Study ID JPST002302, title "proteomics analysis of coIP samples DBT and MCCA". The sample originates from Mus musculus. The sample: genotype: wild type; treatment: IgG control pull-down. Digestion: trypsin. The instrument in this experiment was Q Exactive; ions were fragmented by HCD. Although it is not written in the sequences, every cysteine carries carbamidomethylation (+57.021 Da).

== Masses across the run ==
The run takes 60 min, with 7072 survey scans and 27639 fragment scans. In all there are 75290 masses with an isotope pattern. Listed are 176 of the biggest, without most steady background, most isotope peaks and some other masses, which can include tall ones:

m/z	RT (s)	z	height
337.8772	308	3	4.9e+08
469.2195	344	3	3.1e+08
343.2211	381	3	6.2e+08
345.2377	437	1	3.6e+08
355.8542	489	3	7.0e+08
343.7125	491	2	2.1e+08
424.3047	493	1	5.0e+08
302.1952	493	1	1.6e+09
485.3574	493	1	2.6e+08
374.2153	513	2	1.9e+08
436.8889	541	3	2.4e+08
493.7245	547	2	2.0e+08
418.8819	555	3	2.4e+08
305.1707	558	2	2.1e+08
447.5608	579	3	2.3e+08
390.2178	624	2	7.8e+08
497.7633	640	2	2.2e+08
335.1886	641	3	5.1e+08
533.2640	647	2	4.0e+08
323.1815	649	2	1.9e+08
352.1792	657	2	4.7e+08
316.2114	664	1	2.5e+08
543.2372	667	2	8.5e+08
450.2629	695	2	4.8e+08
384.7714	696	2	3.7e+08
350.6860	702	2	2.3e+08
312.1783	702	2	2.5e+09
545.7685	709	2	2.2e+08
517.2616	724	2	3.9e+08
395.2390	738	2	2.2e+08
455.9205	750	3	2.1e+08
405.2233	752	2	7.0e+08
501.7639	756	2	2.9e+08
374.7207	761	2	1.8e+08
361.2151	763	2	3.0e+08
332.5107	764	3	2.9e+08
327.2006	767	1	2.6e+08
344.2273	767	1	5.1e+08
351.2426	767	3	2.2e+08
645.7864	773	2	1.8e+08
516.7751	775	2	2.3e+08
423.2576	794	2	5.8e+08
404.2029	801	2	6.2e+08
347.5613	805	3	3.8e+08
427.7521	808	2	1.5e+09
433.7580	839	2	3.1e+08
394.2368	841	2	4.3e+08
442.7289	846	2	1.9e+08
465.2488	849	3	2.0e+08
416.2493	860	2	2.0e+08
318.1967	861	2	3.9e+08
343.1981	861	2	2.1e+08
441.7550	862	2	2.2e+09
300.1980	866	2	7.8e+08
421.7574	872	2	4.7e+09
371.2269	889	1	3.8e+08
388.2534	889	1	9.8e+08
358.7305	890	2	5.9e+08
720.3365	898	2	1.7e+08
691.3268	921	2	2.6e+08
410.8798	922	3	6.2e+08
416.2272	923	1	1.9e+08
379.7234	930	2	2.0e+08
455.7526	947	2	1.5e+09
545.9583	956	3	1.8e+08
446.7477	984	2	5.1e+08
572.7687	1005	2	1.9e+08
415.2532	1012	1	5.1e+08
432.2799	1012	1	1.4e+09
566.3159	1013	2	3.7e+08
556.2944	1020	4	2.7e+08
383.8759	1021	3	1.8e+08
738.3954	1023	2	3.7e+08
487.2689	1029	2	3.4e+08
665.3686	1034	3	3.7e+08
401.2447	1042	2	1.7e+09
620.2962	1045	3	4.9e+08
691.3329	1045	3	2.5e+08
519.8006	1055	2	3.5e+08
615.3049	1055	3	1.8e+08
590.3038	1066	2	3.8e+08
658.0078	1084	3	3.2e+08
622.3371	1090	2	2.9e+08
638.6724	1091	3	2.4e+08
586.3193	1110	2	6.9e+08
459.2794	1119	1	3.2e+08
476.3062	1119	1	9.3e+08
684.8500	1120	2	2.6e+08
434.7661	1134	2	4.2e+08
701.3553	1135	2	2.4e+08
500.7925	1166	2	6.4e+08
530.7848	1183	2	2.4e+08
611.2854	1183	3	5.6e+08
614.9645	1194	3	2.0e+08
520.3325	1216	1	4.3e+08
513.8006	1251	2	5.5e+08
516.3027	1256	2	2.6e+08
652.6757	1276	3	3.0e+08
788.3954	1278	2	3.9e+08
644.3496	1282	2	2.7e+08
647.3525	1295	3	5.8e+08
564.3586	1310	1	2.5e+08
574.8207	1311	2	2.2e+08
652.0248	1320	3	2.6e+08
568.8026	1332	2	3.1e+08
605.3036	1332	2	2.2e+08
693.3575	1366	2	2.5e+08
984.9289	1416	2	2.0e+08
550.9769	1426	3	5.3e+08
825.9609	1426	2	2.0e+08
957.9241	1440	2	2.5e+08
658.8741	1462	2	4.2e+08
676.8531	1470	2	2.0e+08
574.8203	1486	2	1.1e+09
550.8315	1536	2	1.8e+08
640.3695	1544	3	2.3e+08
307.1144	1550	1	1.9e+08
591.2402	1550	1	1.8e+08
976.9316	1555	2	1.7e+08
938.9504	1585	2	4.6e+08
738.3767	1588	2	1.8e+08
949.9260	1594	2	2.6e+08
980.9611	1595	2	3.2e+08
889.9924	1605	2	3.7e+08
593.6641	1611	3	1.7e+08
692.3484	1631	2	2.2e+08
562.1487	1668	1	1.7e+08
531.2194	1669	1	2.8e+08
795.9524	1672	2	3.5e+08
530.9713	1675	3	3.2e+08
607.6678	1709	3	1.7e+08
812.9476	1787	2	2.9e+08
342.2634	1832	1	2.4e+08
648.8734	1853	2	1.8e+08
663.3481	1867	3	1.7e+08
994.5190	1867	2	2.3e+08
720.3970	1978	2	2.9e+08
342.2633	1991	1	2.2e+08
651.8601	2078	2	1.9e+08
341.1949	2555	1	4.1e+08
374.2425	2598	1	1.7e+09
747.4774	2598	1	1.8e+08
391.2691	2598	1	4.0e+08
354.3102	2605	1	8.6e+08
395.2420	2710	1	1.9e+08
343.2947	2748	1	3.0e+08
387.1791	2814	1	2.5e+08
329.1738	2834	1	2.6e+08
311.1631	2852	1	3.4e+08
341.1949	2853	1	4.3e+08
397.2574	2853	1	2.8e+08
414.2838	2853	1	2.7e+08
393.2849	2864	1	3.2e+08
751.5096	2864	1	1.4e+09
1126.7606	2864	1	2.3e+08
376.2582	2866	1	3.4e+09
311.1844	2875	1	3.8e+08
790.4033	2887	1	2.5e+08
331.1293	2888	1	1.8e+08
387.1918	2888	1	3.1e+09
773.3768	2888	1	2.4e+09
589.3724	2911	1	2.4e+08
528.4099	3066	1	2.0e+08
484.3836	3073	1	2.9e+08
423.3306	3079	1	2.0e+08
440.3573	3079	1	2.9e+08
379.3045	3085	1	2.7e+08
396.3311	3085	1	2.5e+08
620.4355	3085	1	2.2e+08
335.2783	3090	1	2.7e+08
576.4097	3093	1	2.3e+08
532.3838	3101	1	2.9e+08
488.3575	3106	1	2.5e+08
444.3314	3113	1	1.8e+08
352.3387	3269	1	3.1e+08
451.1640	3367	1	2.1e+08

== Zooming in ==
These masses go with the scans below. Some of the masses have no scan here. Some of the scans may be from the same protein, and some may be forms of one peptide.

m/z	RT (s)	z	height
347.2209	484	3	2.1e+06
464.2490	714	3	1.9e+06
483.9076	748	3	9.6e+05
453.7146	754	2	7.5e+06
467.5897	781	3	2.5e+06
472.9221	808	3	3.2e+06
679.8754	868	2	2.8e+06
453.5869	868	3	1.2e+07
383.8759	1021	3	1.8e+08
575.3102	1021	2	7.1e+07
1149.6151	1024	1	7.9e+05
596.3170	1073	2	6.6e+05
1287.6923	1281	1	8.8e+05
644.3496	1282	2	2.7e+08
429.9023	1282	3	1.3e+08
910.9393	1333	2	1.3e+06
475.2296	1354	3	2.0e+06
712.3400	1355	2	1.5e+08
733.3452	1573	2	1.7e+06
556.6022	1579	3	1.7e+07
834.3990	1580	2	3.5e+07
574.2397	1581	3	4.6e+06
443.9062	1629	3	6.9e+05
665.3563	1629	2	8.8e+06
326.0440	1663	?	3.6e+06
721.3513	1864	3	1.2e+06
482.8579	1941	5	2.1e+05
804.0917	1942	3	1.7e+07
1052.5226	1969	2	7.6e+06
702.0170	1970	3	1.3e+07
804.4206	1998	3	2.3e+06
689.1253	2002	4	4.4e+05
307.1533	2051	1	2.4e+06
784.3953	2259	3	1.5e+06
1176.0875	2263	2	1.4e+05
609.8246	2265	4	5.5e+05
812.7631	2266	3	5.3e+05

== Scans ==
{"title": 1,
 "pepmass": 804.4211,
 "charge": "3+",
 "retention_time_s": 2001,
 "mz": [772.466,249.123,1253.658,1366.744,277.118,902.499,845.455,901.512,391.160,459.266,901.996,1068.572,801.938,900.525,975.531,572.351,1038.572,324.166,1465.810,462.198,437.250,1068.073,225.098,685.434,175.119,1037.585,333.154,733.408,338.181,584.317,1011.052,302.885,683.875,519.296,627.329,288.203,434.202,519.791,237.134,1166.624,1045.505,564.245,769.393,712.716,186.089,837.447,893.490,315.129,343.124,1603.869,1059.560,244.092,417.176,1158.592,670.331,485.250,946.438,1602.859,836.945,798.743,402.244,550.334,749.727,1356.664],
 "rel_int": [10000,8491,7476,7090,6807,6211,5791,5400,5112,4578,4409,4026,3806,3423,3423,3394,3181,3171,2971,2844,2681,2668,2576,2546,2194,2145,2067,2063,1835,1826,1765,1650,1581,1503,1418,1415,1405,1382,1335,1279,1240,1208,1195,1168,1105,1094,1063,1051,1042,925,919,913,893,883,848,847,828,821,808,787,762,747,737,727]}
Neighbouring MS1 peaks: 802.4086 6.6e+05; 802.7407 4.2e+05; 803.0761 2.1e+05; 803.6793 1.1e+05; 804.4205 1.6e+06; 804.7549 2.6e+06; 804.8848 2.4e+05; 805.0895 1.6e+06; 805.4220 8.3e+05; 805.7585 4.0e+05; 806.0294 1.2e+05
Candidates, best first:
1. FENAFLSHVISQ[+0.9840]HQSLLGNIR	85%
2. FENAFLSHVISQHQ[+0.9840]SLLGNIR	15%
What each peak is, taking the likeliest candidate: 772.466: y7, 249.123: a2, 1253.658: y11, 1366.744: y12, 277.118: b2, 902.499: y16^2 isotope, 845.455: y15^2, 391.160: b3, 459.266: y4, 901.996: y16^2, 1068.572: y19^2 isotope, 801.938: y14^2, 900.525: y8, 975.531: y17^2, 572.351: y5, 324.166: int(SHV), 1465.810: y13, 462.198: b4, 437.250: int(LSHV), 1068.073: y19^2, 225.098: int(SH), 685.434: y6, 175.119: y1, 1037.585: y9, 333.154: int(NAF), 733.408: y13^2, 338.181: int(LSH), 1011.052: y18^2, 683.875: y12^2, 519.296: y9^2, 627.329: y11^2, 288.203: y2, 434.202: a4, 237.134: int(HV), 1166.624: y10, 1045.505: b9, 186.089: int(NA), 837.447: y15-NH3^2 isotope, 893.490: y16-NH3^2, 315.129: int(ENA), 1603.869: y14 isotope, 1059.560: y19-NH3^2, 244.092: int(EN), 1158.592: b10, 485.250: int(FLSH), 946.438: b8, 1602.859: y14, 836.945: y15-NH3^2, 798.743: parent-NH3^3, 402.244: y3, 1356.664: b12-H2O

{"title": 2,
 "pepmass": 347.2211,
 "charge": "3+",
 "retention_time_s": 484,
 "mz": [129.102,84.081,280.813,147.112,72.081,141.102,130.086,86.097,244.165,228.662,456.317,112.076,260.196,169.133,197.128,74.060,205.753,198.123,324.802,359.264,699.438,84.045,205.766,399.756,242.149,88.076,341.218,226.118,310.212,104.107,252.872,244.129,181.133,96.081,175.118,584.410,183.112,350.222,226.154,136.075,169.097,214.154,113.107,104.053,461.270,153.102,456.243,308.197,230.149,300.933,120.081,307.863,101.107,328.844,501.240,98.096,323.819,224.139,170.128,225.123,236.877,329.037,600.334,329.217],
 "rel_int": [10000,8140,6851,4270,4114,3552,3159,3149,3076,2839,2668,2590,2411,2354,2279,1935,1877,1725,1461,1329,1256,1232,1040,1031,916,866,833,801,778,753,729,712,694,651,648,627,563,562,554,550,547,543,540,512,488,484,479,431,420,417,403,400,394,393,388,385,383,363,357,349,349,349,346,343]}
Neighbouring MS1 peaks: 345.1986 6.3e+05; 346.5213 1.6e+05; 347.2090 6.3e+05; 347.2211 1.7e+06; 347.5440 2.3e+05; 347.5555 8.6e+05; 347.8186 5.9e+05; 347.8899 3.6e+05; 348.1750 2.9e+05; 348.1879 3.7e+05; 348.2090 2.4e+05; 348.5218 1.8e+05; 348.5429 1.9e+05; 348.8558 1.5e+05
Candidates, best first:
1. QITQLPVIK	80%
What each peak is: 129.102: y1-H2O, 84.081: imm. K-NH3, 147.112: y1, 72.081: imm. V, 130.086: y1-NH3, 86.097: imm. L/I, 228.662: y4^2, 456.317: y4, 260.196: y2, 74.060: y1^2, 359.264: y3, 84.045: imm. Q-NH3, 399.756: y7^2, 242.149: b2, 341.218: parent-H2O^3, 310.212: int(LPV), 214.154: a2, 101.107: imm. K, 224.139: b2-H2O, 225.123: b2-NH3

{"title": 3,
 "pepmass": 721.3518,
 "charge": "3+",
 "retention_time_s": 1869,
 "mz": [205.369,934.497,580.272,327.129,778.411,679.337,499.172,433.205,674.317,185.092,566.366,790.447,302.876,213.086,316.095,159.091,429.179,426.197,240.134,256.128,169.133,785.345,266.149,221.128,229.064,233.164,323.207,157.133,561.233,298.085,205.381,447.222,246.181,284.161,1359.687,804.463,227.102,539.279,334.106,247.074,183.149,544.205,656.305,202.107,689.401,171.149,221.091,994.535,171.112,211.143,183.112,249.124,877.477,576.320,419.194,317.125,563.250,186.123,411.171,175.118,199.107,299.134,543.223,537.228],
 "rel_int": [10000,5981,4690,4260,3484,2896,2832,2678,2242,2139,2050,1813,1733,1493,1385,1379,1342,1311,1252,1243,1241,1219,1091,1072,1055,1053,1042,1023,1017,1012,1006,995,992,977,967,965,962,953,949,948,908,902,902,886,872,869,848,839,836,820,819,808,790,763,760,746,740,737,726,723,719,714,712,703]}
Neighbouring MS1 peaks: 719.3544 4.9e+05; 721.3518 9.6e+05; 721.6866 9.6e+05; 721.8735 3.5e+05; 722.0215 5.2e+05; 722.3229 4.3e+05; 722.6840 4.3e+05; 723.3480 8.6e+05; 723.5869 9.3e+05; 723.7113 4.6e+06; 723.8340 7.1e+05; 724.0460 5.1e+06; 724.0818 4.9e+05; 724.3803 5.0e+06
Candidates, best first:
1. [+42.0106]-GM[+15.9949]SLNLEPDNVGVVVFGNDK	85%
What each peak is: 934.497: y9, 580.272: y5, 327.129: int(PDN), 778.411: y7, 679.337: y6, 433.205: y4, 674.317: b6, 316.095: b3-H2O, 429.179: b4-H2O, 426.197: int(PDNV), 785.345: b7-H2O, 229.064: b2-H2O, 561.233: b5, 1359.687: y13, 334.106: b3, 247.074: b2, 544.205: b5-NH3, 656.305: b6-H2O, 877.477: y8, 563.250: y5-NH3, 543.223: b5-H2O

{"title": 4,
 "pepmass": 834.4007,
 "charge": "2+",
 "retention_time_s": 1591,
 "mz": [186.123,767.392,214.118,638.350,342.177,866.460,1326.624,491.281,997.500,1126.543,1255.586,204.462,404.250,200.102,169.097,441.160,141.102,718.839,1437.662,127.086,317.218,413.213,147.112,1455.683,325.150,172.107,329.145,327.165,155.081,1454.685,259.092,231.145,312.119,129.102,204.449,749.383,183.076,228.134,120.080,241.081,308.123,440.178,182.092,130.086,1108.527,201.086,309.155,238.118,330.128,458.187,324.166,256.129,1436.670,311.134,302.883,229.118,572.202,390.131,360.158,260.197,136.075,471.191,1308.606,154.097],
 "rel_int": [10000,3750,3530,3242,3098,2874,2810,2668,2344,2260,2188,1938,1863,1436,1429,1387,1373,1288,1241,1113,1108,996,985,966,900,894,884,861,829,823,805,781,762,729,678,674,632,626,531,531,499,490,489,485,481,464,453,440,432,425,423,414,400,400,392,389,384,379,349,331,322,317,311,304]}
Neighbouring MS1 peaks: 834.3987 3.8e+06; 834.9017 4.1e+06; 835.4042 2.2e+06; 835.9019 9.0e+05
Candidates, best first:
1. NVQAEEMVEFSSGLK	99%
What each peak is: 186.123: a2, 767.392: y7, 214.118: b2, 638.350: y6, 342.177: b3, 866.460: y8, 1326.624: y12, 491.281: y5, 997.500: y9, 1126.543: y10, 1255.586: y11, 404.250: y4, 200.102: int(QA), 718.839: y13-H2O^2, 1437.662: y13-NH3, 317.218: y3, 413.213: b4, 147.112: y1, 1455.683: y13 isotope, 325.150: b3-NH3, 172.107: int(QA-CO), 329.145: int(QAE), 1454.685: y13, 259.092: int(EE), 312.119: int(AEE-H2O), 129.102: y1-H2O, 749.383: y7-H2O, 183.076: int(AE-H2O), 228.134: int(VQ), 120.080: imm. F, 241.081: int(EE-H2O), 130.086: y1-NH3, 1108.527: y10-H2O, 201.086: int(AE), 330.128: int(AEE), 458.187: int(QAEE), 324.166: b3-H2O, 1436.670: y13-H2O, 311.134: int(QAE-H2O), 229.118: int(VE), 390.131: int(EEM), 360.158: int(EMV), 260.197: y2, 1308.606: y12-H2O

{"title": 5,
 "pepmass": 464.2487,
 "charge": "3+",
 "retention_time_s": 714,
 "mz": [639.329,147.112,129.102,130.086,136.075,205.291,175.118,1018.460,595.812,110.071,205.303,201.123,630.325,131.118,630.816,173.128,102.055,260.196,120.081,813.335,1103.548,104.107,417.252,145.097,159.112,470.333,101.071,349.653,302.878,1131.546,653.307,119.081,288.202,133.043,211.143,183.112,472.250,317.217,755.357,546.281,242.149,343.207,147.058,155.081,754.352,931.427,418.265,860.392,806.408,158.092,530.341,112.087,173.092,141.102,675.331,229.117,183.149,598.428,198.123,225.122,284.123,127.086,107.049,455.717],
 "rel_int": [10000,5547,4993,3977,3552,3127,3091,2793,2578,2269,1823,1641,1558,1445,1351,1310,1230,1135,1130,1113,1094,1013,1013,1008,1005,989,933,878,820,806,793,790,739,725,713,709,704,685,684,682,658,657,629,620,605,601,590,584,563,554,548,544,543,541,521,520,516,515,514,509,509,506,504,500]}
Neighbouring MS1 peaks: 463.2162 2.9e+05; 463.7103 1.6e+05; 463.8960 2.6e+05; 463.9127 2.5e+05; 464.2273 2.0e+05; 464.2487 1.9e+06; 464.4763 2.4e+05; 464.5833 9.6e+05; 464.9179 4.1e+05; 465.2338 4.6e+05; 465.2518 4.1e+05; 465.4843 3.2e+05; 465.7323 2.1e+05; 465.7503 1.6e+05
Candidates, best first:
1. ISVREPM[+31.9898]QTGIK	85%
What each peak is: 639.329: y11^2, 147.112: y1, 129.102: y1-H2O, 130.086: y1-NH3, 595.812: y10^2, 201.123: b2, 630.325: y11-H2O^2, 630.816: y11-NH3^2, 173.128: a2, 102.055: imm. E, 260.196: y2, 1103.548: a10, 159.112: y3^2, 101.071: imm. Q, 1131.546: b10, 183.112: b2-H2O, 472.250: int(SVRE), 317.217: y3, 546.281: y9^2, 343.207: int(SVR), 418.265: y4, 806.408: y7, 112.087: imm. R-NH3

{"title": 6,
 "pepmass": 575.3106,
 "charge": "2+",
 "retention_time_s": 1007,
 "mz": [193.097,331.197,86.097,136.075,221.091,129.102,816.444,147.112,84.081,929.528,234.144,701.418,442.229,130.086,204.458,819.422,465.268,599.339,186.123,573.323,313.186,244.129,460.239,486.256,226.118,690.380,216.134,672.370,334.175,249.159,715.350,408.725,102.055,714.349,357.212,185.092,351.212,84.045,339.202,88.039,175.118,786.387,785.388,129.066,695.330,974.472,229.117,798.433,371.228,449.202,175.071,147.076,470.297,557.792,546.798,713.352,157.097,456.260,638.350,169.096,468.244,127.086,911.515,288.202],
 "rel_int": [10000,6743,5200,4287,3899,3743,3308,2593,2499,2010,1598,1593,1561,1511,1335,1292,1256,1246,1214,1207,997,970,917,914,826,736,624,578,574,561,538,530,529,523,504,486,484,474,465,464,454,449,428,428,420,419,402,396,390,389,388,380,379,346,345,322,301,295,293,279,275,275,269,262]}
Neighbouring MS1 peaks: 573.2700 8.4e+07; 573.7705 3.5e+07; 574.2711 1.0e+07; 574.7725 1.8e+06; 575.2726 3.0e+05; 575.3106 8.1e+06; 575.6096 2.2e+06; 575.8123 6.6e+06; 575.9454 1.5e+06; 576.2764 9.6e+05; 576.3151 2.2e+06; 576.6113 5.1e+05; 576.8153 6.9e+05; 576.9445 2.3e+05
Candidates, best first:
1. GYLDKLEPSK	99%
What each peak is: 193.097: a2, 331.197: y3, 86.097: imm. L/I, 136.075: imm. Y, 221.091: b2, 129.102: y1-H2O, 816.444: y7, 147.112: y1, 84.081: imm. K-NH3, 929.528: y8, 234.144: y2, 701.418: y6, 442.229: y4-H2O, 130.086: y1-NH3, 819.422: b7, 465.268: y8^2, 573.323: y5, 313.186: y3-H2O, 244.129: int(DK), 460.239: y4, 486.256: int(DKLE), 690.380: b6, 216.134: y2-H2O, 672.370: b6-H2O, 334.175: b3, 408.725: y7^2, 102.055: imm. E, 357.212: int(LDK), 185.092: int(PS), 351.212: y6^2, 84.045: imm. E-H2O, 88.039: imm. D, 229.117: int(LD), 798.433: y7-H2O, 371.228: int(KLE), 449.202: b4, 470.297: int(LDKL), 546.798: y9^2, 157.097: int(PS-CO), 456.260: y8-H2O^2, 911.515: y8-H2O

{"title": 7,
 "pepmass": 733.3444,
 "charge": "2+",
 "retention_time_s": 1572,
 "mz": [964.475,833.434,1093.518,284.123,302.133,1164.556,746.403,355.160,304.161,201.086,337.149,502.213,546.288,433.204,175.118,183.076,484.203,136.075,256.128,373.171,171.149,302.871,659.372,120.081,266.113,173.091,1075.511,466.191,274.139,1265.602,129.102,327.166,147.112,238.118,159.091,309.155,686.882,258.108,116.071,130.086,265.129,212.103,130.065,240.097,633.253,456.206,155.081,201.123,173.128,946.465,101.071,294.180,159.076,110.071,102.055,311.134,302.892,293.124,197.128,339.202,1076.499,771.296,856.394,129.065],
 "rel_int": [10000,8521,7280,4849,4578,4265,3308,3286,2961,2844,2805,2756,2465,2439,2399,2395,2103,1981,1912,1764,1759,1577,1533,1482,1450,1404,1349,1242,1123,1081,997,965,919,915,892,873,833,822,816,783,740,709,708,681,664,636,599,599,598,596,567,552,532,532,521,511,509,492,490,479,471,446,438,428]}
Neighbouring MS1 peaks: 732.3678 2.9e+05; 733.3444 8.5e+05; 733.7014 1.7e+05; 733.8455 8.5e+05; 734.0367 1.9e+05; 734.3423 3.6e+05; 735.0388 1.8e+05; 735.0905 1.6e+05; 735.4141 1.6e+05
Candidates, best first:
1. [+42.0106]-TGTAEMSSILEER	90%
What each peak is: 964.475: y8, 833.434: y7, 1093.518: y9, 284.123: b3-H2O, 302.133: b3, 1164.556: y10, 746.403: y6, 355.160: b4-H2O, 304.161: y2, 201.086: b2, 502.213: b5, 546.288: y4, 433.204: y3, 175.118: y1, 183.076: b2-H2O, 484.203: b5-H2O, 373.171: b4, 659.372: y5, 173.091: a2, 1075.511: y9-H2O, 274.139: a3, 1265.602: y11, 116.071: a1, 633.253: b6, 201.123: int(SI), 173.128: int(SI-CO), 946.465: y8-H2O, 159.076: int(GT), 102.055: imm. E, 1076.499: y9-NH3

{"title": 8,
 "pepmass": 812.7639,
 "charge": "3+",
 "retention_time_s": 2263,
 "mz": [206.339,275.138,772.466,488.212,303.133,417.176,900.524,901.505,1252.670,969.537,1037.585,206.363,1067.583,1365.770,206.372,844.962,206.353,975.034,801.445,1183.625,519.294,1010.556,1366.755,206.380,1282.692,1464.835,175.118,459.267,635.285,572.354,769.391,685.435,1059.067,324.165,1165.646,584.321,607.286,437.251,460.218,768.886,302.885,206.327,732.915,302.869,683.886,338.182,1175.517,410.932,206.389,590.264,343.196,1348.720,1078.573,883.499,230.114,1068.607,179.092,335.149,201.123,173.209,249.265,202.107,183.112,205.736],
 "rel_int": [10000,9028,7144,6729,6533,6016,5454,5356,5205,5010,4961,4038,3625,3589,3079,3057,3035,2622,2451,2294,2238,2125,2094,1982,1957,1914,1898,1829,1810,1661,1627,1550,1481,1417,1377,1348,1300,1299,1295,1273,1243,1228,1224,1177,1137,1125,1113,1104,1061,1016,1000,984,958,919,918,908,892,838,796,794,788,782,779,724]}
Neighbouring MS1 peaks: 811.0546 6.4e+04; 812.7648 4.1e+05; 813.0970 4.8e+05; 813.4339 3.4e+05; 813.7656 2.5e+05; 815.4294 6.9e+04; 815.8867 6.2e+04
Relative to scan 1, the neutral mass is about 25.03 Da heavier. The peaks in common include that scan's y1, y4, y5, y6, y7, y8, y9 and y9^2.
Candidates, best first:
1. [+26.0157]-FENAFLSHVISQHQSLLGNIR	85%
What each peak is: 275.138: a2, 772.466: y7, 488.212: b4, 303.133: b2, 417.176: b3, 900.524: y8, 901.505: y16^2, 1252.670: y11, 1037.585: y9, 1067.583: y19^2, 1365.770: y12, 844.962: y15^2, 975.034: y17^2, 801.445: y14^2, 519.294: y9^2, 1010.556: y18^2, 1464.835: y13, 175.118: y1, 459.267: y4, 635.285: b5, 572.354: y5, 769.391: b13^2 isotope, 685.435: y6, 1059.067: y19-NH3^2, 324.165: int(SHV), 1165.646: y10, 607.286: a5, 437.251: int(LSHV), 460.218: a4, 768.886: b13^2, 732.915: y13^2, 338.182: int(LSH), 1348.720: y12-NH3, 883.499: y8-NH3, 201.123: int(LS), 183.112: int(LS-H2O)

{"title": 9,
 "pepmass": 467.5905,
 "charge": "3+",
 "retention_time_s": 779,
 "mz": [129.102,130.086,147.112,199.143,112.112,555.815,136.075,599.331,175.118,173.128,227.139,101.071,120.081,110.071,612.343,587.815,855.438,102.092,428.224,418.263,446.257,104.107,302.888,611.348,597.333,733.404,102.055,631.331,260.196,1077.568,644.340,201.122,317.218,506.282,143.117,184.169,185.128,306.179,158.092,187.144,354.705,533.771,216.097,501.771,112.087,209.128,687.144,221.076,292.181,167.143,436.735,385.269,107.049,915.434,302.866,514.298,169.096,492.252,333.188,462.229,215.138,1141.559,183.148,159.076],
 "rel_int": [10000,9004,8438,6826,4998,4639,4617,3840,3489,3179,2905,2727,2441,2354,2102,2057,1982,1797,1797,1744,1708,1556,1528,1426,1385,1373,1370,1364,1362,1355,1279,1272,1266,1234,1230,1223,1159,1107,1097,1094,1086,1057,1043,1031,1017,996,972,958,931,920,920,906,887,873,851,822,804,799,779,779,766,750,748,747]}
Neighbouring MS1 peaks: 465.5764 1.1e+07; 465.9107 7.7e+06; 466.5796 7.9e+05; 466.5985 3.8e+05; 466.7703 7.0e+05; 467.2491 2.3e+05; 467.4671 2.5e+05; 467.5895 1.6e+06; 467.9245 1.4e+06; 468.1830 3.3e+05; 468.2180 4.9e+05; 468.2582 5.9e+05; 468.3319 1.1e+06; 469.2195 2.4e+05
Against scan 5, this peptide measures about 10.03 Da heavier. The peaks in common include that scan's y1, y2, y3 and y4. Moved by the same mass: that scan's b10 to 1141.559.
Candidates, best first:
1. [+26.0157]-ISVREPM[+15.9949]QTGIK	80%
What each peak is: 129.102: y1-H2O, 130.086: y1-NH3, 147.112: y1, 199.143: a2, 112.112: a1, 555.815: y10-CH4SO^2, 599.331: y11-CH4SO^2, 227.139: b2, 101.071: imm. Q, 587.815: y10^2, 855.438: b7, 428.224: b7^2, 418.263: y4, 446.257: parent-CH4SO^3, 611.348: b5, 102.055: imm. E, 631.331: y11^2, 260.196: y2, 1077.568: b10-CH4SO, 201.122: y4-NH3^2, 317.218: y3, 306.179: b5^2, 354.705: b6^2, 533.771: b9-H2O^2, 112.087: imm. R-NH3, 209.128: b2-H2O, 492.252: b8^2, 1141.559: b10, 159.076: int(TG)

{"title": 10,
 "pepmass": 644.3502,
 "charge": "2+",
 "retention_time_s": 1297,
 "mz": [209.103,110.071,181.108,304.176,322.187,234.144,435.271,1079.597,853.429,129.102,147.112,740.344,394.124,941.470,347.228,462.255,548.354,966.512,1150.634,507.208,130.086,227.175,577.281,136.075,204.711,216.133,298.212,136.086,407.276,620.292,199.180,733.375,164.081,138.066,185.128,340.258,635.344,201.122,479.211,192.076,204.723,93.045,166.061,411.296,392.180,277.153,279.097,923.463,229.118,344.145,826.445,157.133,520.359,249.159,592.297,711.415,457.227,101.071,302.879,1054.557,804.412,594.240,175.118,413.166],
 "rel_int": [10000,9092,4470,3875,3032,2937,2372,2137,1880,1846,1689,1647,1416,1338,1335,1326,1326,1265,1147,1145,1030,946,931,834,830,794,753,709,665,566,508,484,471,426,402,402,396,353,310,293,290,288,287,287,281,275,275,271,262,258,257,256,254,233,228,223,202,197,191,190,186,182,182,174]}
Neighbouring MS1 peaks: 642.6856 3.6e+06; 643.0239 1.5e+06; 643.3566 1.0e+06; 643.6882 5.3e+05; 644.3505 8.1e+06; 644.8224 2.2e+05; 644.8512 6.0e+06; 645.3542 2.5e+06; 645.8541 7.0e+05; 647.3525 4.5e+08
Candidates, best first:
1. HALIIYDDLSK	99%
What each peak is: 209.103: b2, 110.071: imm. H, 181.108: a2, 304.176: b3-H2O, 322.187: b3, 234.144: y2, 435.271: b4, 1079.597: y9, 853.429: y7, 129.102: y1-H2O, 147.112: y1, 740.344: y6, 394.124: int(YDD), 941.470: b8, 347.228: y3, 462.255: y4, 548.354: b5, 966.512: y8, 1150.634: y10, 507.208: int(IYDD), 130.086: y1-NH3, 227.175: int(LI), 577.281: y5, 136.075: imm. Y, 216.133: y2-H2O, 298.212: int(ALI), 407.276: a4, 199.180: int(LI-CO), 185.128: int(AL), 340.258: int(LII), 635.344: parent-H2O^2, 201.122: int(LS), 411.296: int(ALII), 392.180: int(IYD), 277.153: int(IY), 279.097: int(YD), 923.463: b8-H2O, 229.118: int(DL), 344.145: int(DDL), 826.445: b7, 157.133: int(AL-CO), 520.359: a5, 249.159: int(IY-CO), 711.415: b6, 1054.557: b9

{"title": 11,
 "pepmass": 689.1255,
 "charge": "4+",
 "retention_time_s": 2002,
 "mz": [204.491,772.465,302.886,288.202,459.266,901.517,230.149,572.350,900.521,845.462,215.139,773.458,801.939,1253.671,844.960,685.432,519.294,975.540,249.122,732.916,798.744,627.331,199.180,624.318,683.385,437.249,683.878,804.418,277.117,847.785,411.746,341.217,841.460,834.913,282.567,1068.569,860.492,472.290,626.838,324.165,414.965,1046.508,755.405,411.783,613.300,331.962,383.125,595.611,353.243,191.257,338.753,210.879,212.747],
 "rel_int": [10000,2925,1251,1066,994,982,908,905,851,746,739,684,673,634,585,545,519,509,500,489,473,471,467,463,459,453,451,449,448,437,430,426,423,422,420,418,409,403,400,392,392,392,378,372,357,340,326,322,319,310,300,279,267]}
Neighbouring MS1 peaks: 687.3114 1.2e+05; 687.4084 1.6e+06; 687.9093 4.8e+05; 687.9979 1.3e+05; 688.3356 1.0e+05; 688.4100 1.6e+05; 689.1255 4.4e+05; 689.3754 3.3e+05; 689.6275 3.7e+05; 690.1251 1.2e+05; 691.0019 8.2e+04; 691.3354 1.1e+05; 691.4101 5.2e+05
Candidates, best first:
1. ITKFENAFLSHVISQHQSLLGNIR at M+1	75%
2. ITKFENAFLSHVISQ[+0.9840]HQSLLGNIR	10%
What each peak is, taking the likeliest candidate: 772.465: y7, 288.202: y2, 459.266: y4, 901.517: y8 isotope, 572.350: y5, 900.521: y8, 845.462: y15^2 isotope, 215.139: b2, 844.960: y15^2, 685.432: y6, 519.294: y9^2, 732.916: y13^2, 683.385: y12^2, 437.249: int(LSHV), 804.418: b7, 472.290: b4-H2O, 626.838: y11^2, 324.165: int(SHV)

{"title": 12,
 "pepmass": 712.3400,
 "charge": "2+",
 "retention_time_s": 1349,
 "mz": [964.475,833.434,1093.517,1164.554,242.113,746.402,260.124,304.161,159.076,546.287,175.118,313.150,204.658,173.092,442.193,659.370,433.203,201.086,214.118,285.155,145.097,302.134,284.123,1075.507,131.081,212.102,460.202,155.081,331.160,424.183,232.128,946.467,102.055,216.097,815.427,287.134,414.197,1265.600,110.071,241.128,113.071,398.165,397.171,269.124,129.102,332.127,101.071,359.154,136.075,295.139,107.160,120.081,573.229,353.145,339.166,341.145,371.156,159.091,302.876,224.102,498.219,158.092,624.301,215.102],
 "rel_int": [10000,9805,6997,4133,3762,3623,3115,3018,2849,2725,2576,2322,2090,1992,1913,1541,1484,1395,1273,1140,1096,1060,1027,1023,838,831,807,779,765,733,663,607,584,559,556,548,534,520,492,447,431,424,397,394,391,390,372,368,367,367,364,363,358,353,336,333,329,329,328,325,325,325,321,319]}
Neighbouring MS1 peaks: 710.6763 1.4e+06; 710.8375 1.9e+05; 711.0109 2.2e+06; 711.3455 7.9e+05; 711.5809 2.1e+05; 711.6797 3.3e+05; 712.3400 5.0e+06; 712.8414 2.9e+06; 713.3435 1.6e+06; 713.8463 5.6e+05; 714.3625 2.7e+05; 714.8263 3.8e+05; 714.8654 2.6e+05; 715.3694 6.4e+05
Against scan 7, the neutral mass is about 42.01 Da lighter. The peaks in common include that scan's y4, y5, y6, y7, y8, y9, y10 and y11. Shifted by that mass: that scan's b2 to 159.076, b3 to 260.124, b4 to 331.160, b5 to 460.202.
Candidates, best first:
1. TGTAEMSSILEER	99%
What each peak is: 964.475: y8, 833.434: y7, 1093.517: y9, 1164.554: y10, 242.113: b3-H2O, 746.402: y6, 260.124: b3, 304.161: y2, 159.076: b2, 546.287: y4, 175.118: y1, 313.150: b4-H2O, 173.092: int(TA), 442.193: b5-H2O, 659.370: y5, 433.203: y3, 201.086: int(AE), 145.097: int(TA-CO), 302.134: int(TAE), 284.123: int(TAE-H2O), 1075.507: y9-H2O, 131.081: a2, 460.202: b5, 155.081: int(TA-H2O), 331.160: b4, 232.128: a3, 946.467: y8-H2O, 102.055: imm. E, 815.427: y7-H2O, 287.134: y2-NH3, 1265.600: y11, 332.127: int(AEM), 359.154: int(GTAE), 573.229: b6-H2O, 158.092: y1-NH3, 624.301: y11-H2O^2

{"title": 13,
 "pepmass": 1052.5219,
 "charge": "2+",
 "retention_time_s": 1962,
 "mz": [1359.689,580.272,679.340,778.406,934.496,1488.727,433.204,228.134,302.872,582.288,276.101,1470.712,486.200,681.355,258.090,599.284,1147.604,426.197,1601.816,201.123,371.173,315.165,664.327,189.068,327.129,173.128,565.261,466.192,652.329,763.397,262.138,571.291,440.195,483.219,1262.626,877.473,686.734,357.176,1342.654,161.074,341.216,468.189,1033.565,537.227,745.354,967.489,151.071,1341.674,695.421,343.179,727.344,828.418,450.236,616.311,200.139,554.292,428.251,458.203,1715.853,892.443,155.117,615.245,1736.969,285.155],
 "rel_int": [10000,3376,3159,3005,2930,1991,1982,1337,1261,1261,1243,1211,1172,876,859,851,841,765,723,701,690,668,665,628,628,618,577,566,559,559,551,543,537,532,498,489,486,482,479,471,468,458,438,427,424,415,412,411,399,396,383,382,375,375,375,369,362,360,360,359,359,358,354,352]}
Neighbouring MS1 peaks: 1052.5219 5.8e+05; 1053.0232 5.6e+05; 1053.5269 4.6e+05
Against scan 3, the neutral mass is about 58.00 Da lighter. The peaks in common include scan 3's y4, y5, y6, y7, y8, y9 and y13. Moved by the same mass: scan 3's b2 to 189.068, b3 to 276.101, b6 to 616.311.
Candidates, best first:
1. GMSLNLEPDNVGVVVFGNDK	99%
What each peak is: 1359.689: y13, 580.272: y5, 679.340: y6, 778.406: y7, 934.496: y9, 1488.727: y14, 433.204: y4, 228.134: int(LN), 582.288: int(PDNVGV), 276.101: b3, 1470.712: y14-H2O, 486.200: b5-NH3, 258.090: b3-H2O, 599.284: b6-NH3, 1147.604: y11, 426.197: int(PDNV), 1601.816: y15, 201.123: int(SL), 371.173: b4-H2O, 315.165: int(SLN), 189.068: b2, 327.129: int(PDN), 173.128: int(SL-CO), 262.138: y2, 483.219: int(PDNVG), 1262.626: y12, 877.473: y8, 357.176: int(NLE), 1342.654: y13-NH3, 161.074: a2, 341.216: int(LNL), 1033.565: y10, 745.354: b7, 1341.674: y13-H2O, 727.344: b7-H2O, 616.311: b6, 200.139: int(LN-CO), 428.251: int(SLNL), 1715.853: y16

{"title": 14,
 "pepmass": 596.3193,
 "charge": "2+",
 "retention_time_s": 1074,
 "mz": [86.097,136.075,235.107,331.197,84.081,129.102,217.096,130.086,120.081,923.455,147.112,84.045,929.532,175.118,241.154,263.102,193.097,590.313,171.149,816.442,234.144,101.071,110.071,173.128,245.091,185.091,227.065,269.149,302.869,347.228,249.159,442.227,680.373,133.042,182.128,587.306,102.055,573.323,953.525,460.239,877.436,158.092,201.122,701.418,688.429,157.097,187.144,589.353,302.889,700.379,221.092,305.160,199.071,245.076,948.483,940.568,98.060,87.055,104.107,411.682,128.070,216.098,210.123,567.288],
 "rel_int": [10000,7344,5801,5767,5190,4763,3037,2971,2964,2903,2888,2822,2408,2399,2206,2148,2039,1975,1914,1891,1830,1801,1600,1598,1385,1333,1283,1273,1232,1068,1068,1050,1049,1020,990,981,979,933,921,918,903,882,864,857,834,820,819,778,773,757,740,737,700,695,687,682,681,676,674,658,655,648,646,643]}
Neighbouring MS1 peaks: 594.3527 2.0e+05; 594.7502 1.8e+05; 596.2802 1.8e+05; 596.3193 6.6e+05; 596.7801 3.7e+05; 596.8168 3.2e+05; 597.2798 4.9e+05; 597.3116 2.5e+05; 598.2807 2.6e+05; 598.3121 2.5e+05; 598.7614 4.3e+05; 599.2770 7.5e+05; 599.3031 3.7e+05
Compared with scan 6, this peptide measures about 42.02 Da heavier. The peaks in common include that scan's y1, y2, y3, y4, y5, y6, y7 and y8. Shifted by that mass: that scan's b2 to 263.102.
Candidates, best first:
1. [+42.0106]-GYLDKLEPSK	85%
What each peak is: 86.097: imm. L/I, 136.075: imm. Y, 235.107: a2, 331.197: y3, 84.081: imm. K-NH3, 129.102: y1-H2O, 130.086: y1-NH3, 147.112: y1, 84.045: imm. E-H2O, 929.532: y8, 263.102: b2, 816.442: y7, 234.144: y2, 245.091: b2-H2O, 185.091: int(PS), 442.227: y4-H2O, 587.306: parent-H2O^2, 102.055: imm. E, 573.323: y5, 460.239: y4, 701.418: y6, 157.097: int(PS-CO)

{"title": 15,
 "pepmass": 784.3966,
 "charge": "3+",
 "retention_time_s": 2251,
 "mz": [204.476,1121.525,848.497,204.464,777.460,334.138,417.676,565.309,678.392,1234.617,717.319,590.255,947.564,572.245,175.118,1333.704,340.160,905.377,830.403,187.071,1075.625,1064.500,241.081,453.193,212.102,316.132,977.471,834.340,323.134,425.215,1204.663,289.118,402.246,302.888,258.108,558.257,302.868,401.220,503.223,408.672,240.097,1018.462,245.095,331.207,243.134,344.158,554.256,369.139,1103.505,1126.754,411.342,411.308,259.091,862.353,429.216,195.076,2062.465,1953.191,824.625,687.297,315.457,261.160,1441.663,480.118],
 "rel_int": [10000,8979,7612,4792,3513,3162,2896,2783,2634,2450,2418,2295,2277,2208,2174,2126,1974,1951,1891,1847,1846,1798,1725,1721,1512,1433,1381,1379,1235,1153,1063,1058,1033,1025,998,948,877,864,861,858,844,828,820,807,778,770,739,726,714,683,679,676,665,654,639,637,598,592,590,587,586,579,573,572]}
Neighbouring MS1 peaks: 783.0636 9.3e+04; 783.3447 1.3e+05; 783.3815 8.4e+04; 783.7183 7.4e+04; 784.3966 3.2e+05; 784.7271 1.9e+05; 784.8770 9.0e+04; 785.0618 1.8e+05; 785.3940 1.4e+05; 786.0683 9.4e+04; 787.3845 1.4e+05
Candidates, best first:
1. [+26.0157]-QGQYSPM[+15.9949]AIEEQVAVIYAGVR	85%
What each peak is: 848.497: y8, 777.460: y7, 565.309: y5, 678.392: y6, 590.255: b5, 947.564: y9, 572.245: b5-H2O, 175.118: y1, 1333.704: y12, 340.160: b3, 905.377: b8, 1075.625: y10, 212.102: b2, 316.132: int(PM[+15.9949]A), 834.340: b7, 323.134: b3-NH3, 1204.663: y11, 402.246: y4, 558.257: int(PM[+15.9949]AIE), 503.223: b4, 1018.462: b9, 331.207: y3, 429.216: int(PM[+15.9949]AI), 195.076: b2-NH3, 687.297: int(PM[+15.9949]AIEE)

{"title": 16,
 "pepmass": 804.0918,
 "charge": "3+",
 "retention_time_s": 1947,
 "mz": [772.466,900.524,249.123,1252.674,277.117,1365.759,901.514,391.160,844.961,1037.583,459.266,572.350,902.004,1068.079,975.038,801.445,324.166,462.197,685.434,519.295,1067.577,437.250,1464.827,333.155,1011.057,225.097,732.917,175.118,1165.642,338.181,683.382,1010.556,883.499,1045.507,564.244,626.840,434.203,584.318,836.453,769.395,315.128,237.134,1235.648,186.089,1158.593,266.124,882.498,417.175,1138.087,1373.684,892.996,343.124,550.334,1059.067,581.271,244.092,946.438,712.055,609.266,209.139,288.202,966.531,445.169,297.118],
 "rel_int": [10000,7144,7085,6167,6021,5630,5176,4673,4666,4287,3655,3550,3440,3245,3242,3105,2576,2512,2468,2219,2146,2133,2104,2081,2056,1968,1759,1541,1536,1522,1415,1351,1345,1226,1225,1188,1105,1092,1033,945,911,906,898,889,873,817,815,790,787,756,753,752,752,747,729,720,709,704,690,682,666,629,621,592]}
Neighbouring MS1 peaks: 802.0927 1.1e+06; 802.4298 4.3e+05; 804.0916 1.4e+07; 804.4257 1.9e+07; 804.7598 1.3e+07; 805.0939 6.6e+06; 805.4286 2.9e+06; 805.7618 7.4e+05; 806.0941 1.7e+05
Against scan 1, this peptide measures about 0.99 Da lighter. The peaks in common include that scan's y2, y4, y5, y6, y7, y8, y9 and y9^2. Shifted by that mass, divided by the ion's charge: that scan's y10 to 1165.642, y11 to 1252.674, y11^2 to 626.840, y12 to 1365.759, y12^2 to 683.382.
Candidates, best first:
1. FENAFLSHVISQHQSLLGNIR	99%
What each peak is: 772.466: y7, 900.524: y8, 249.123: a2, 1252.674: y11, 277.117: b2, 1365.759: y12, 391.160: b3, 844.961: y15^2, 1037.583: y9, 459.266: y4, 572.350: y5, 1068.079: y19^2 isotope, 975.038: y17^2, 801.445: y14^2, 324.166: int(SHV), 462.197: b4, 685.434: y6, 519.295: y9^2, 1067.577: y19^2, 437.250: int(LSHV), 1464.827: y13, 333.155: int(NAF), 1011.057: y18^2 isotope, 225.097: int(SH), 732.917: y13^2, 175.118: y1, 1165.642: y10, 338.181: int(LSH), 683.382: y12^2, 1010.556: y18^2, 883.499: y8-NH3, 1045.507: b9, 626.840: y11^2, 434.203: a4, 836.453: y15-NH3^2, 315.128: int(ENA), 237.134: int(HV), 1235.648: y11-NH3, 186.089: int(NA), 1158.593: b10, 266.124: int(QH), 1373.684: b12, 892.996: y16-NH3^2, 1059.067: y19-NH3^2, 581.271: a5, 244.092: int(EN), 946.438: b8, 712.055: y19^3, 609.266: b5, 209.139: int(HV-CO), 288.202: y2, 966.531: y17-NH3^2, 445.169: b4-NH3, 297.118: int(ENA-H2O)

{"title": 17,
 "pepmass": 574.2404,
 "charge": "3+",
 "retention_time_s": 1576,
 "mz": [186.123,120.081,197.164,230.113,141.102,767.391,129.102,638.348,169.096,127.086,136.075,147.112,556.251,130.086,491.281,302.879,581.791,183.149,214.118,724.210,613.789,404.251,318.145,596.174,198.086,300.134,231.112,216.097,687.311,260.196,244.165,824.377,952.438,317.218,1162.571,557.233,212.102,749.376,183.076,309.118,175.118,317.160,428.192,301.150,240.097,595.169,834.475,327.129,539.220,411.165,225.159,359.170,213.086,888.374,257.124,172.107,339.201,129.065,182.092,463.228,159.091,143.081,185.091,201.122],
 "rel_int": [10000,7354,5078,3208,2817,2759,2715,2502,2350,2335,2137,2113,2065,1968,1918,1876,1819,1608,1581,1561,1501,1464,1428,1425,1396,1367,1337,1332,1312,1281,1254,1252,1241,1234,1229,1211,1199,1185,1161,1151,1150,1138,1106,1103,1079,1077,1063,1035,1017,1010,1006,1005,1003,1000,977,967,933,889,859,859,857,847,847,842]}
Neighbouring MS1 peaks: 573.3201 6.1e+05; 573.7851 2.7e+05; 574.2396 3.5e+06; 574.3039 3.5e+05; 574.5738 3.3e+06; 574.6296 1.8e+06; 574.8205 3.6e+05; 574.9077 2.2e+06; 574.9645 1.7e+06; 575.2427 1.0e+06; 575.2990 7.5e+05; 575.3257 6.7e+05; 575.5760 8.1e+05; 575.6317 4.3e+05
Relative to scan 4, the neutral mass is about 52.91 Da heavier. Recurring here: that scan's b2, y1, y2, y3, y4, y5, y6 and y7.
Candidates, best first:
1. NVQAEEMVEFSSGLK and an iron(III) ion in place of three protons (+52.911 Da), position not fixed by the fragments	90%
What each peak is: 186.123: a2, 120.081: imm. F, 767.391: y7, 129.102: y1-H2O, 638.348: y6, 147.112: y1, 130.086: y1-NH3, 491.281: y5, 214.118: b2, 724.210: b6, 404.251: y4, 260.196: y2, 317.218: y3, 749.376: y7-H2O, 595.169: b5

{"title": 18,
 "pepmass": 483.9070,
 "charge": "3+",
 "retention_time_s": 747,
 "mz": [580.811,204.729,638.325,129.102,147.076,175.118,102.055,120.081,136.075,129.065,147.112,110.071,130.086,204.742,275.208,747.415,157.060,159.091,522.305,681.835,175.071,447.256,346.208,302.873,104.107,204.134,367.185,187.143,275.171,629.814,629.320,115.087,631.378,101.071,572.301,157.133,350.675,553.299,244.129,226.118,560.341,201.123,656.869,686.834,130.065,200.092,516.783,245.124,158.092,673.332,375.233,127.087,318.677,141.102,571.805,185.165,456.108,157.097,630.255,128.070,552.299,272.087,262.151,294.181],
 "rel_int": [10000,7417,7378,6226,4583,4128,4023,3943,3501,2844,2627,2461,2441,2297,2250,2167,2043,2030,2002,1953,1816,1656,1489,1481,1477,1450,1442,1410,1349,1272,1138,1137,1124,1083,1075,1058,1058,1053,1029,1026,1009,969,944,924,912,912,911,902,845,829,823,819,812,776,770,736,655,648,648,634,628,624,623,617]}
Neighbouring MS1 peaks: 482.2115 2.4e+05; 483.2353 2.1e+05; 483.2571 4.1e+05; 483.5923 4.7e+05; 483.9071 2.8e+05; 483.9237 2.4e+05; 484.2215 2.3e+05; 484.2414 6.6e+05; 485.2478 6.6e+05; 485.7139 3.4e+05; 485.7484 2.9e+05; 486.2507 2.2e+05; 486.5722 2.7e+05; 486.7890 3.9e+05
Candidates, best first:
1. SSDGAREPQFISR	99%
What each peak is: 580.811: y10^2, 638.325: y11^2, 147.076: a2, 175.118: y1, 102.055: imm. E, 120.081: imm. F, 129.065: int(GA), 747.415: y6, 157.060: b2-H2O, 522.305: y4, 681.835: y12^2, 175.071: b2, 629.814: y11-NH3^2, 629.320: y11-H2O^2, 101.071: imm. Q, 572.301: y10-NH3^2, 226.118: int(PQ), 201.123: int(IS), 516.783: y8^2, 245.124: y2-NH3, 158.092: y1-NH3, 673.332: y12-NH3^2, 375.233: y3, 571.805: y10-H2O^2, 552.299: y9^2, 272.087: b3-H2O, 262.151: y2

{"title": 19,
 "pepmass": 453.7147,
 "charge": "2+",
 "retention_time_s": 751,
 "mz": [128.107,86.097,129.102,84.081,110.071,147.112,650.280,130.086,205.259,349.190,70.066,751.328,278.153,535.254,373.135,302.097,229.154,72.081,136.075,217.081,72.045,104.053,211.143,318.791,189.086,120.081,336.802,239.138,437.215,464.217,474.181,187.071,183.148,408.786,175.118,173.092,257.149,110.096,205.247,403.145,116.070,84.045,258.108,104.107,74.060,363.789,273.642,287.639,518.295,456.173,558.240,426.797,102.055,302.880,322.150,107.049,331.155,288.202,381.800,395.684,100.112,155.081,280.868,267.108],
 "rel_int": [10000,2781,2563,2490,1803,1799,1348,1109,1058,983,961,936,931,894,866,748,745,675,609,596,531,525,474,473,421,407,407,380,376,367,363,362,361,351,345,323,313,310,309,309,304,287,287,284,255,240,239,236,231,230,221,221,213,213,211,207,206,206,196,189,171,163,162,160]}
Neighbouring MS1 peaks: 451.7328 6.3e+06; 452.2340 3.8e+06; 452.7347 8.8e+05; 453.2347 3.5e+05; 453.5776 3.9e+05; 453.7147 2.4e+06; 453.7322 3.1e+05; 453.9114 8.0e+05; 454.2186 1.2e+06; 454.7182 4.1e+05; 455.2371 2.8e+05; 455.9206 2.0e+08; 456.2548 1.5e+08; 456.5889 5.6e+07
Candidates, best first:
1. [+42.0106]-LTDADAMK	85%
What each peak is: 128.107: a1, 86.097: imm. L/I, 129.102: y1-H2O, 84.081: imm. K-NH3, 147.112: y1, 650.280: y6, 130.086: y1-NH3, 349.190: y3, 751.328: y7, 278.153: y2, 535.254: y5, 373.135: int(DADA), 302.097: int(DAD), 229.154: a2, 217.081: int(TD), 104.053: imm. M, 189.086: int(TD-CO), 239.138: b2-H2O, 464.217: y4, 187.071: int(DA), 257.149: b2, 403.145: int(TDAD), 258.108: int(ADA), 74.060: imm. T, 558.240: b5

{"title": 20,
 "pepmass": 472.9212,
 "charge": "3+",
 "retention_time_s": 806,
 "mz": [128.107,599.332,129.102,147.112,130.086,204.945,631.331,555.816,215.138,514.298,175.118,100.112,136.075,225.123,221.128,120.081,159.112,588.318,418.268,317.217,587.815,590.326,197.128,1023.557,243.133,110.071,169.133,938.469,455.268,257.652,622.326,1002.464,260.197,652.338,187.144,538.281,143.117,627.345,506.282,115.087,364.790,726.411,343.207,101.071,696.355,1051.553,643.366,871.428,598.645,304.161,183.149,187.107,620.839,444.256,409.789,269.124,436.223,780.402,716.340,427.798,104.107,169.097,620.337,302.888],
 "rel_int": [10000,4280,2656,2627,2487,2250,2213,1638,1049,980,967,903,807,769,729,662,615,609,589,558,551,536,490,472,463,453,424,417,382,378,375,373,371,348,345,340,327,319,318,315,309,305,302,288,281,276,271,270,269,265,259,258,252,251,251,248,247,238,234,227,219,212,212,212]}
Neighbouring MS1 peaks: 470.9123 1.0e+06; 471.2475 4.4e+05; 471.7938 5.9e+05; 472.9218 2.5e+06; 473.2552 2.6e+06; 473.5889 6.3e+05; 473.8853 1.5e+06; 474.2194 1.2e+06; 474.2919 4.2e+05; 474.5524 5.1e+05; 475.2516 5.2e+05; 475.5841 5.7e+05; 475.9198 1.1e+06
Relative to scan 5, this peptide measures about 26.02 Da heavier. Recurring here: that scan's y1, y2, y3, y3^2 and y4.
Candidates, best first:
1. [+42.0106]-ISVREPM[+15.9949]QTGIK	85%
What each peak is: 128.107: a1, 599.332: y11-CH4SO^2, 129.102: y1-H2O, 147.112: y1, 130.086: y1-NH3, 631.331: y11^2, 555.816: y10-CH4SO^2, 215.138: a2, 225.123: b2-H2O, 159.112: y3^2, 588.318: y10^2 isotope, 418.268: y4, 317.217: y3, 587.815: y10^2, 243.133: b2, 622.326: y11-H2O^2, 260.197: y2, 538.281: y9^2, 627.345: b5, 506.282: y9-CH4SO^2, 726.411: y7-CH4SO, 343.207: int(SVR), 101.071: imm. Q, 871.428: b7, 187.107: int(SV), 436.223: b7^2, 169.097: int(SV-H2O)

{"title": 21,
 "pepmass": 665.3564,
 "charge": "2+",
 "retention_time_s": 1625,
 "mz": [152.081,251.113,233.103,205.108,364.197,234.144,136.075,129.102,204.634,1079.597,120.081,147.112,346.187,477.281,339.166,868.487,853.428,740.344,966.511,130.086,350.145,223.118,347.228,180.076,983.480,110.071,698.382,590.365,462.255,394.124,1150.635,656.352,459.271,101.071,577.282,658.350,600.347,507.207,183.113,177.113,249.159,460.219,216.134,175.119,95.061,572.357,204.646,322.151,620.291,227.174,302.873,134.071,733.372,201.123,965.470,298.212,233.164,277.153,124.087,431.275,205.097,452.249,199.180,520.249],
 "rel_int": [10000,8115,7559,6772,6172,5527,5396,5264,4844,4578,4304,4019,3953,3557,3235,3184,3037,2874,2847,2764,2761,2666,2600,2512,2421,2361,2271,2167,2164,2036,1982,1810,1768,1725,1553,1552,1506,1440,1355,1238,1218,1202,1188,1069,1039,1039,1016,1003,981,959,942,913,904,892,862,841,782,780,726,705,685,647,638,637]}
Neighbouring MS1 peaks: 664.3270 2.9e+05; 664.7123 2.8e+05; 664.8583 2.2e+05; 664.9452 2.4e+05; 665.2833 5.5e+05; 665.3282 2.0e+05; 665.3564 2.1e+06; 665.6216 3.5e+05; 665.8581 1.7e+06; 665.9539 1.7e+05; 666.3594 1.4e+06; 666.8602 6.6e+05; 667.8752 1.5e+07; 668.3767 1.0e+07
Compared with scan 10, this peptide measures about 42.01 Da heavier. The peaks in common include that scan's y3, y4, y5, y6, y7, y8, y9 and y10. Shifted by that mass: that scan's b2 to 251.113, b3 to 364.197, b4 to 477.281, b5 to 590.365, b8 to 983.480.
Candidates, best first:
1. [+42.0106]-HALIIYDDLSK	85%
What each peak is: 152.081: a1, 251.113: b2, 233.103: b2-H2O, 364.197: b3, 234.144: y2, 136.075: imm. Y, 129.102: y1-H2O, 1079.597: y9, 147.112: y1, 346.187: b3-H2O, 477.281: b4, 853.428: y7, 740.344: y6, 966.511: y8, 130.086: y1-NH3, 223.118: a2, 347.228: y3, 180.076: b1, 983.480: b8, 110.071: imm. H, 590.365: b5, 462.255: y4, 394.124: int(YDD), 1150.635: y10, 656.352: parent-H2O^2, 459.271: b4-H2O, 577.282: y5, 507.207: int(IYDD), 183.113: int(LS-H2O), 249.159: int(IY-CO), 216.134: y2-H2O, 572.357: b5-H2O, 227.174: int(LI), 201.123: int(LS), 965.470: b8-H2O, 298.212: int(ALI), 277.153: int(IY), 199.180: int(LI-CO)

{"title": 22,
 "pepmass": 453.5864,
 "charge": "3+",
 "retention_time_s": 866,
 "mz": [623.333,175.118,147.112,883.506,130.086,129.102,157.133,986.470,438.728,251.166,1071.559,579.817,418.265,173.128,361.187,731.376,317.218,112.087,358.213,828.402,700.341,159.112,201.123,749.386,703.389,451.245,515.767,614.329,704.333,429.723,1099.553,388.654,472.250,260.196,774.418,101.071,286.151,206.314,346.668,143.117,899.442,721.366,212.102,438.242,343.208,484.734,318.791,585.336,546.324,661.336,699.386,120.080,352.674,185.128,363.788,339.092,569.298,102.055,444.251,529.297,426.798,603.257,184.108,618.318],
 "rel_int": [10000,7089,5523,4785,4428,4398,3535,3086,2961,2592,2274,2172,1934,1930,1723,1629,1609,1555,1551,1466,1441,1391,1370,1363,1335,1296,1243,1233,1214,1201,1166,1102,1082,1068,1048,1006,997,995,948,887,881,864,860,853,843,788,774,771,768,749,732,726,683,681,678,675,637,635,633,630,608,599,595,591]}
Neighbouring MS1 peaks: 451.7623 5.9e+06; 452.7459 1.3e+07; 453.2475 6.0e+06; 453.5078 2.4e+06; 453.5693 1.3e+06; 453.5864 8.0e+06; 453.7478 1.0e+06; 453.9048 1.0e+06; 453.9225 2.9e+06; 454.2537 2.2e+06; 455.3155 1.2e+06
Against scan 5, the neutral mass is about 31.99 Da lighter. Recurring here: scan 5's b2, y1, y2, y3, y3^2 and y4. Moved by the same mass, divided by the ion's charge: scan 5's b10 to 1099.553, y7 to 774.418, y10^2 to 579.817, y11^2 to 623.333.
Candidates, best first:
1. ISVREPMQTGIK	99%
What each peak is: 623.333: y11^2, 147.112: y1, 130.086: y1-NH3, 129.102: y1-H2O, 1071.559: a10, 579.817: y10^2, 418.265: y4, 173.128: a2, 317.218: y3, 112.087: imm. R-NH3, 159.112: y3^2, 201.123: b2, 614.329: y11-H2O^2, 1099.553: b10, 472.250: int(SVRE), 260.196: y2, 774.418: y7, 101.071: imm. Q, 343.208: int(SVR), 585.336: b5, 546.324: y5, 102.055: imm. E, 529.297: y5-NH3

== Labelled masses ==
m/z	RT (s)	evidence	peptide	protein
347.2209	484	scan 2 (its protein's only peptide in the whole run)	QITQLPVIK (uncertain)	Sobp, if the peptide is right (rests on one peptide)
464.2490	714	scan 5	ISVREPM[+31.9898]QTGIK	Atp5f1a
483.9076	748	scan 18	SSDGAREPQFISR	Vtn
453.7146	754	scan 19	[+42.0106]-LTDADAMK	Atp5f1a
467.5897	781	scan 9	[+26.0157]-ISVREPM[+15.9949]QTGIK (uncertain)	Atp5f1a, if the peptide is right
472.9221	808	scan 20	[+42.0106]-ISVREPM[+15.9949]QTGIK	Atp5f1a
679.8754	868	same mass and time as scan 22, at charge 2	ISVREPMQTGIK	Atp5f1a
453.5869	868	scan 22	ISVREPMQTGIK	Atp5f1a
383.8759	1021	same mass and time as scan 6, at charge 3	GYLDKLEPSK	Atp5f1a
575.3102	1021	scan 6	GYLDKLEPSK	Atp5f1a
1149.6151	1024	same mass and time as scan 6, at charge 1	GYLDKLEPSK	Atp5f1a
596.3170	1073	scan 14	[+42.0106]-GYLDKLEPSK	Atp5f1a
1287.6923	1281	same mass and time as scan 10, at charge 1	HALIIYDDLSK	Atp5f1a
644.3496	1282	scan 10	HALIIYDDLSK	Atp5f1a
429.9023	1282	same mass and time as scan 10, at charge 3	HALIIYDDLSK	Atp5f1a
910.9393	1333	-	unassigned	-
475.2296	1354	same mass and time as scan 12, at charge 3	TGTAEMSSILEER	Atp5f1a
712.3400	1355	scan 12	TGTAEMSSILEER	Atp5f1a
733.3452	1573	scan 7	[+42.0106]-TGTAEMSSILEER	Atp5f1a
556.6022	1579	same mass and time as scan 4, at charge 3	NVQAEEMVEFSSGLK	Atp5f1a
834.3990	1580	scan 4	NVQAEEMVEFSSGLK	Atp5f1a
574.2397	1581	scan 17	NVQAEEMVEFSSGLK with an iron(III) ion in place of three protons (+52.911 Da); the site is not settled	Atp5f1a
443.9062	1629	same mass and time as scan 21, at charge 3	[+42.0106]-HALIIYDDLSK	Atp5f1a
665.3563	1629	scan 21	[+42.0106]-HALIIYDDLSK	Atp5f1a
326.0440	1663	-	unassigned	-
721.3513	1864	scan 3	[+42.0106]-GM[+15.9949]SLNLEPDNVGVVVFGNDK	Atp5f1a
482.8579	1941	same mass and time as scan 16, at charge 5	FENAFLSHVISQHQSLLGNIR	Atp5f1a
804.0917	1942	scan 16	FENAFLSHVISQHQSLLGNIR	Atp5f1a
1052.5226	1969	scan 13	GMSLNLEPDNVGVVVFGNDK	Atp5f1a
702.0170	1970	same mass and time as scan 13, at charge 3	GMSLNLEPDNVGVVVFGNDK	Atp5f1a
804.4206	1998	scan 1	FENAFLSHVISQ[+0.9840]HQSLLGNIR (site uncertain)	Atp5f1a
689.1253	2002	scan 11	ITKFENAFLSHVISQHQSLLGNIR at M+1 (uncertain)	Atp5f1a
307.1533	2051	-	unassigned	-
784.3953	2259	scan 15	[+26.0157]-QGQYSPM[+15.9949]AIEEQVAVIYAGVR	Atp5f1a
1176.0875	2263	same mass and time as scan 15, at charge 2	[+26.0157]-QGQYSPM[+15.9949]AIEEQVAVIYAGVR	Atp5f1a
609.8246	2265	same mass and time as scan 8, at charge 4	[+26.0157]-FENAFLSHVISQHQSLLGNIR	Atp5f1a
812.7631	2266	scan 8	[+26.0157]-FENAFLSHVISQHQSLLGNIR	Atp5f1a

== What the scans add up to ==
- Scans 1, 3, 4, 5, 6, 7, 8, 10, 11, 12, 13, 14, 15, 16, 17, 19, 20, 21 and 22: 10 peptides of ATP synthase F(1) complex subunit alpha, mitochondrial (Atp5f1a, Q03265). These scans cover residues 46-58, 89-123, 183-194, 263-270, 306-316 and 473-527 of its 553 residues. Scan 9 may belong here too.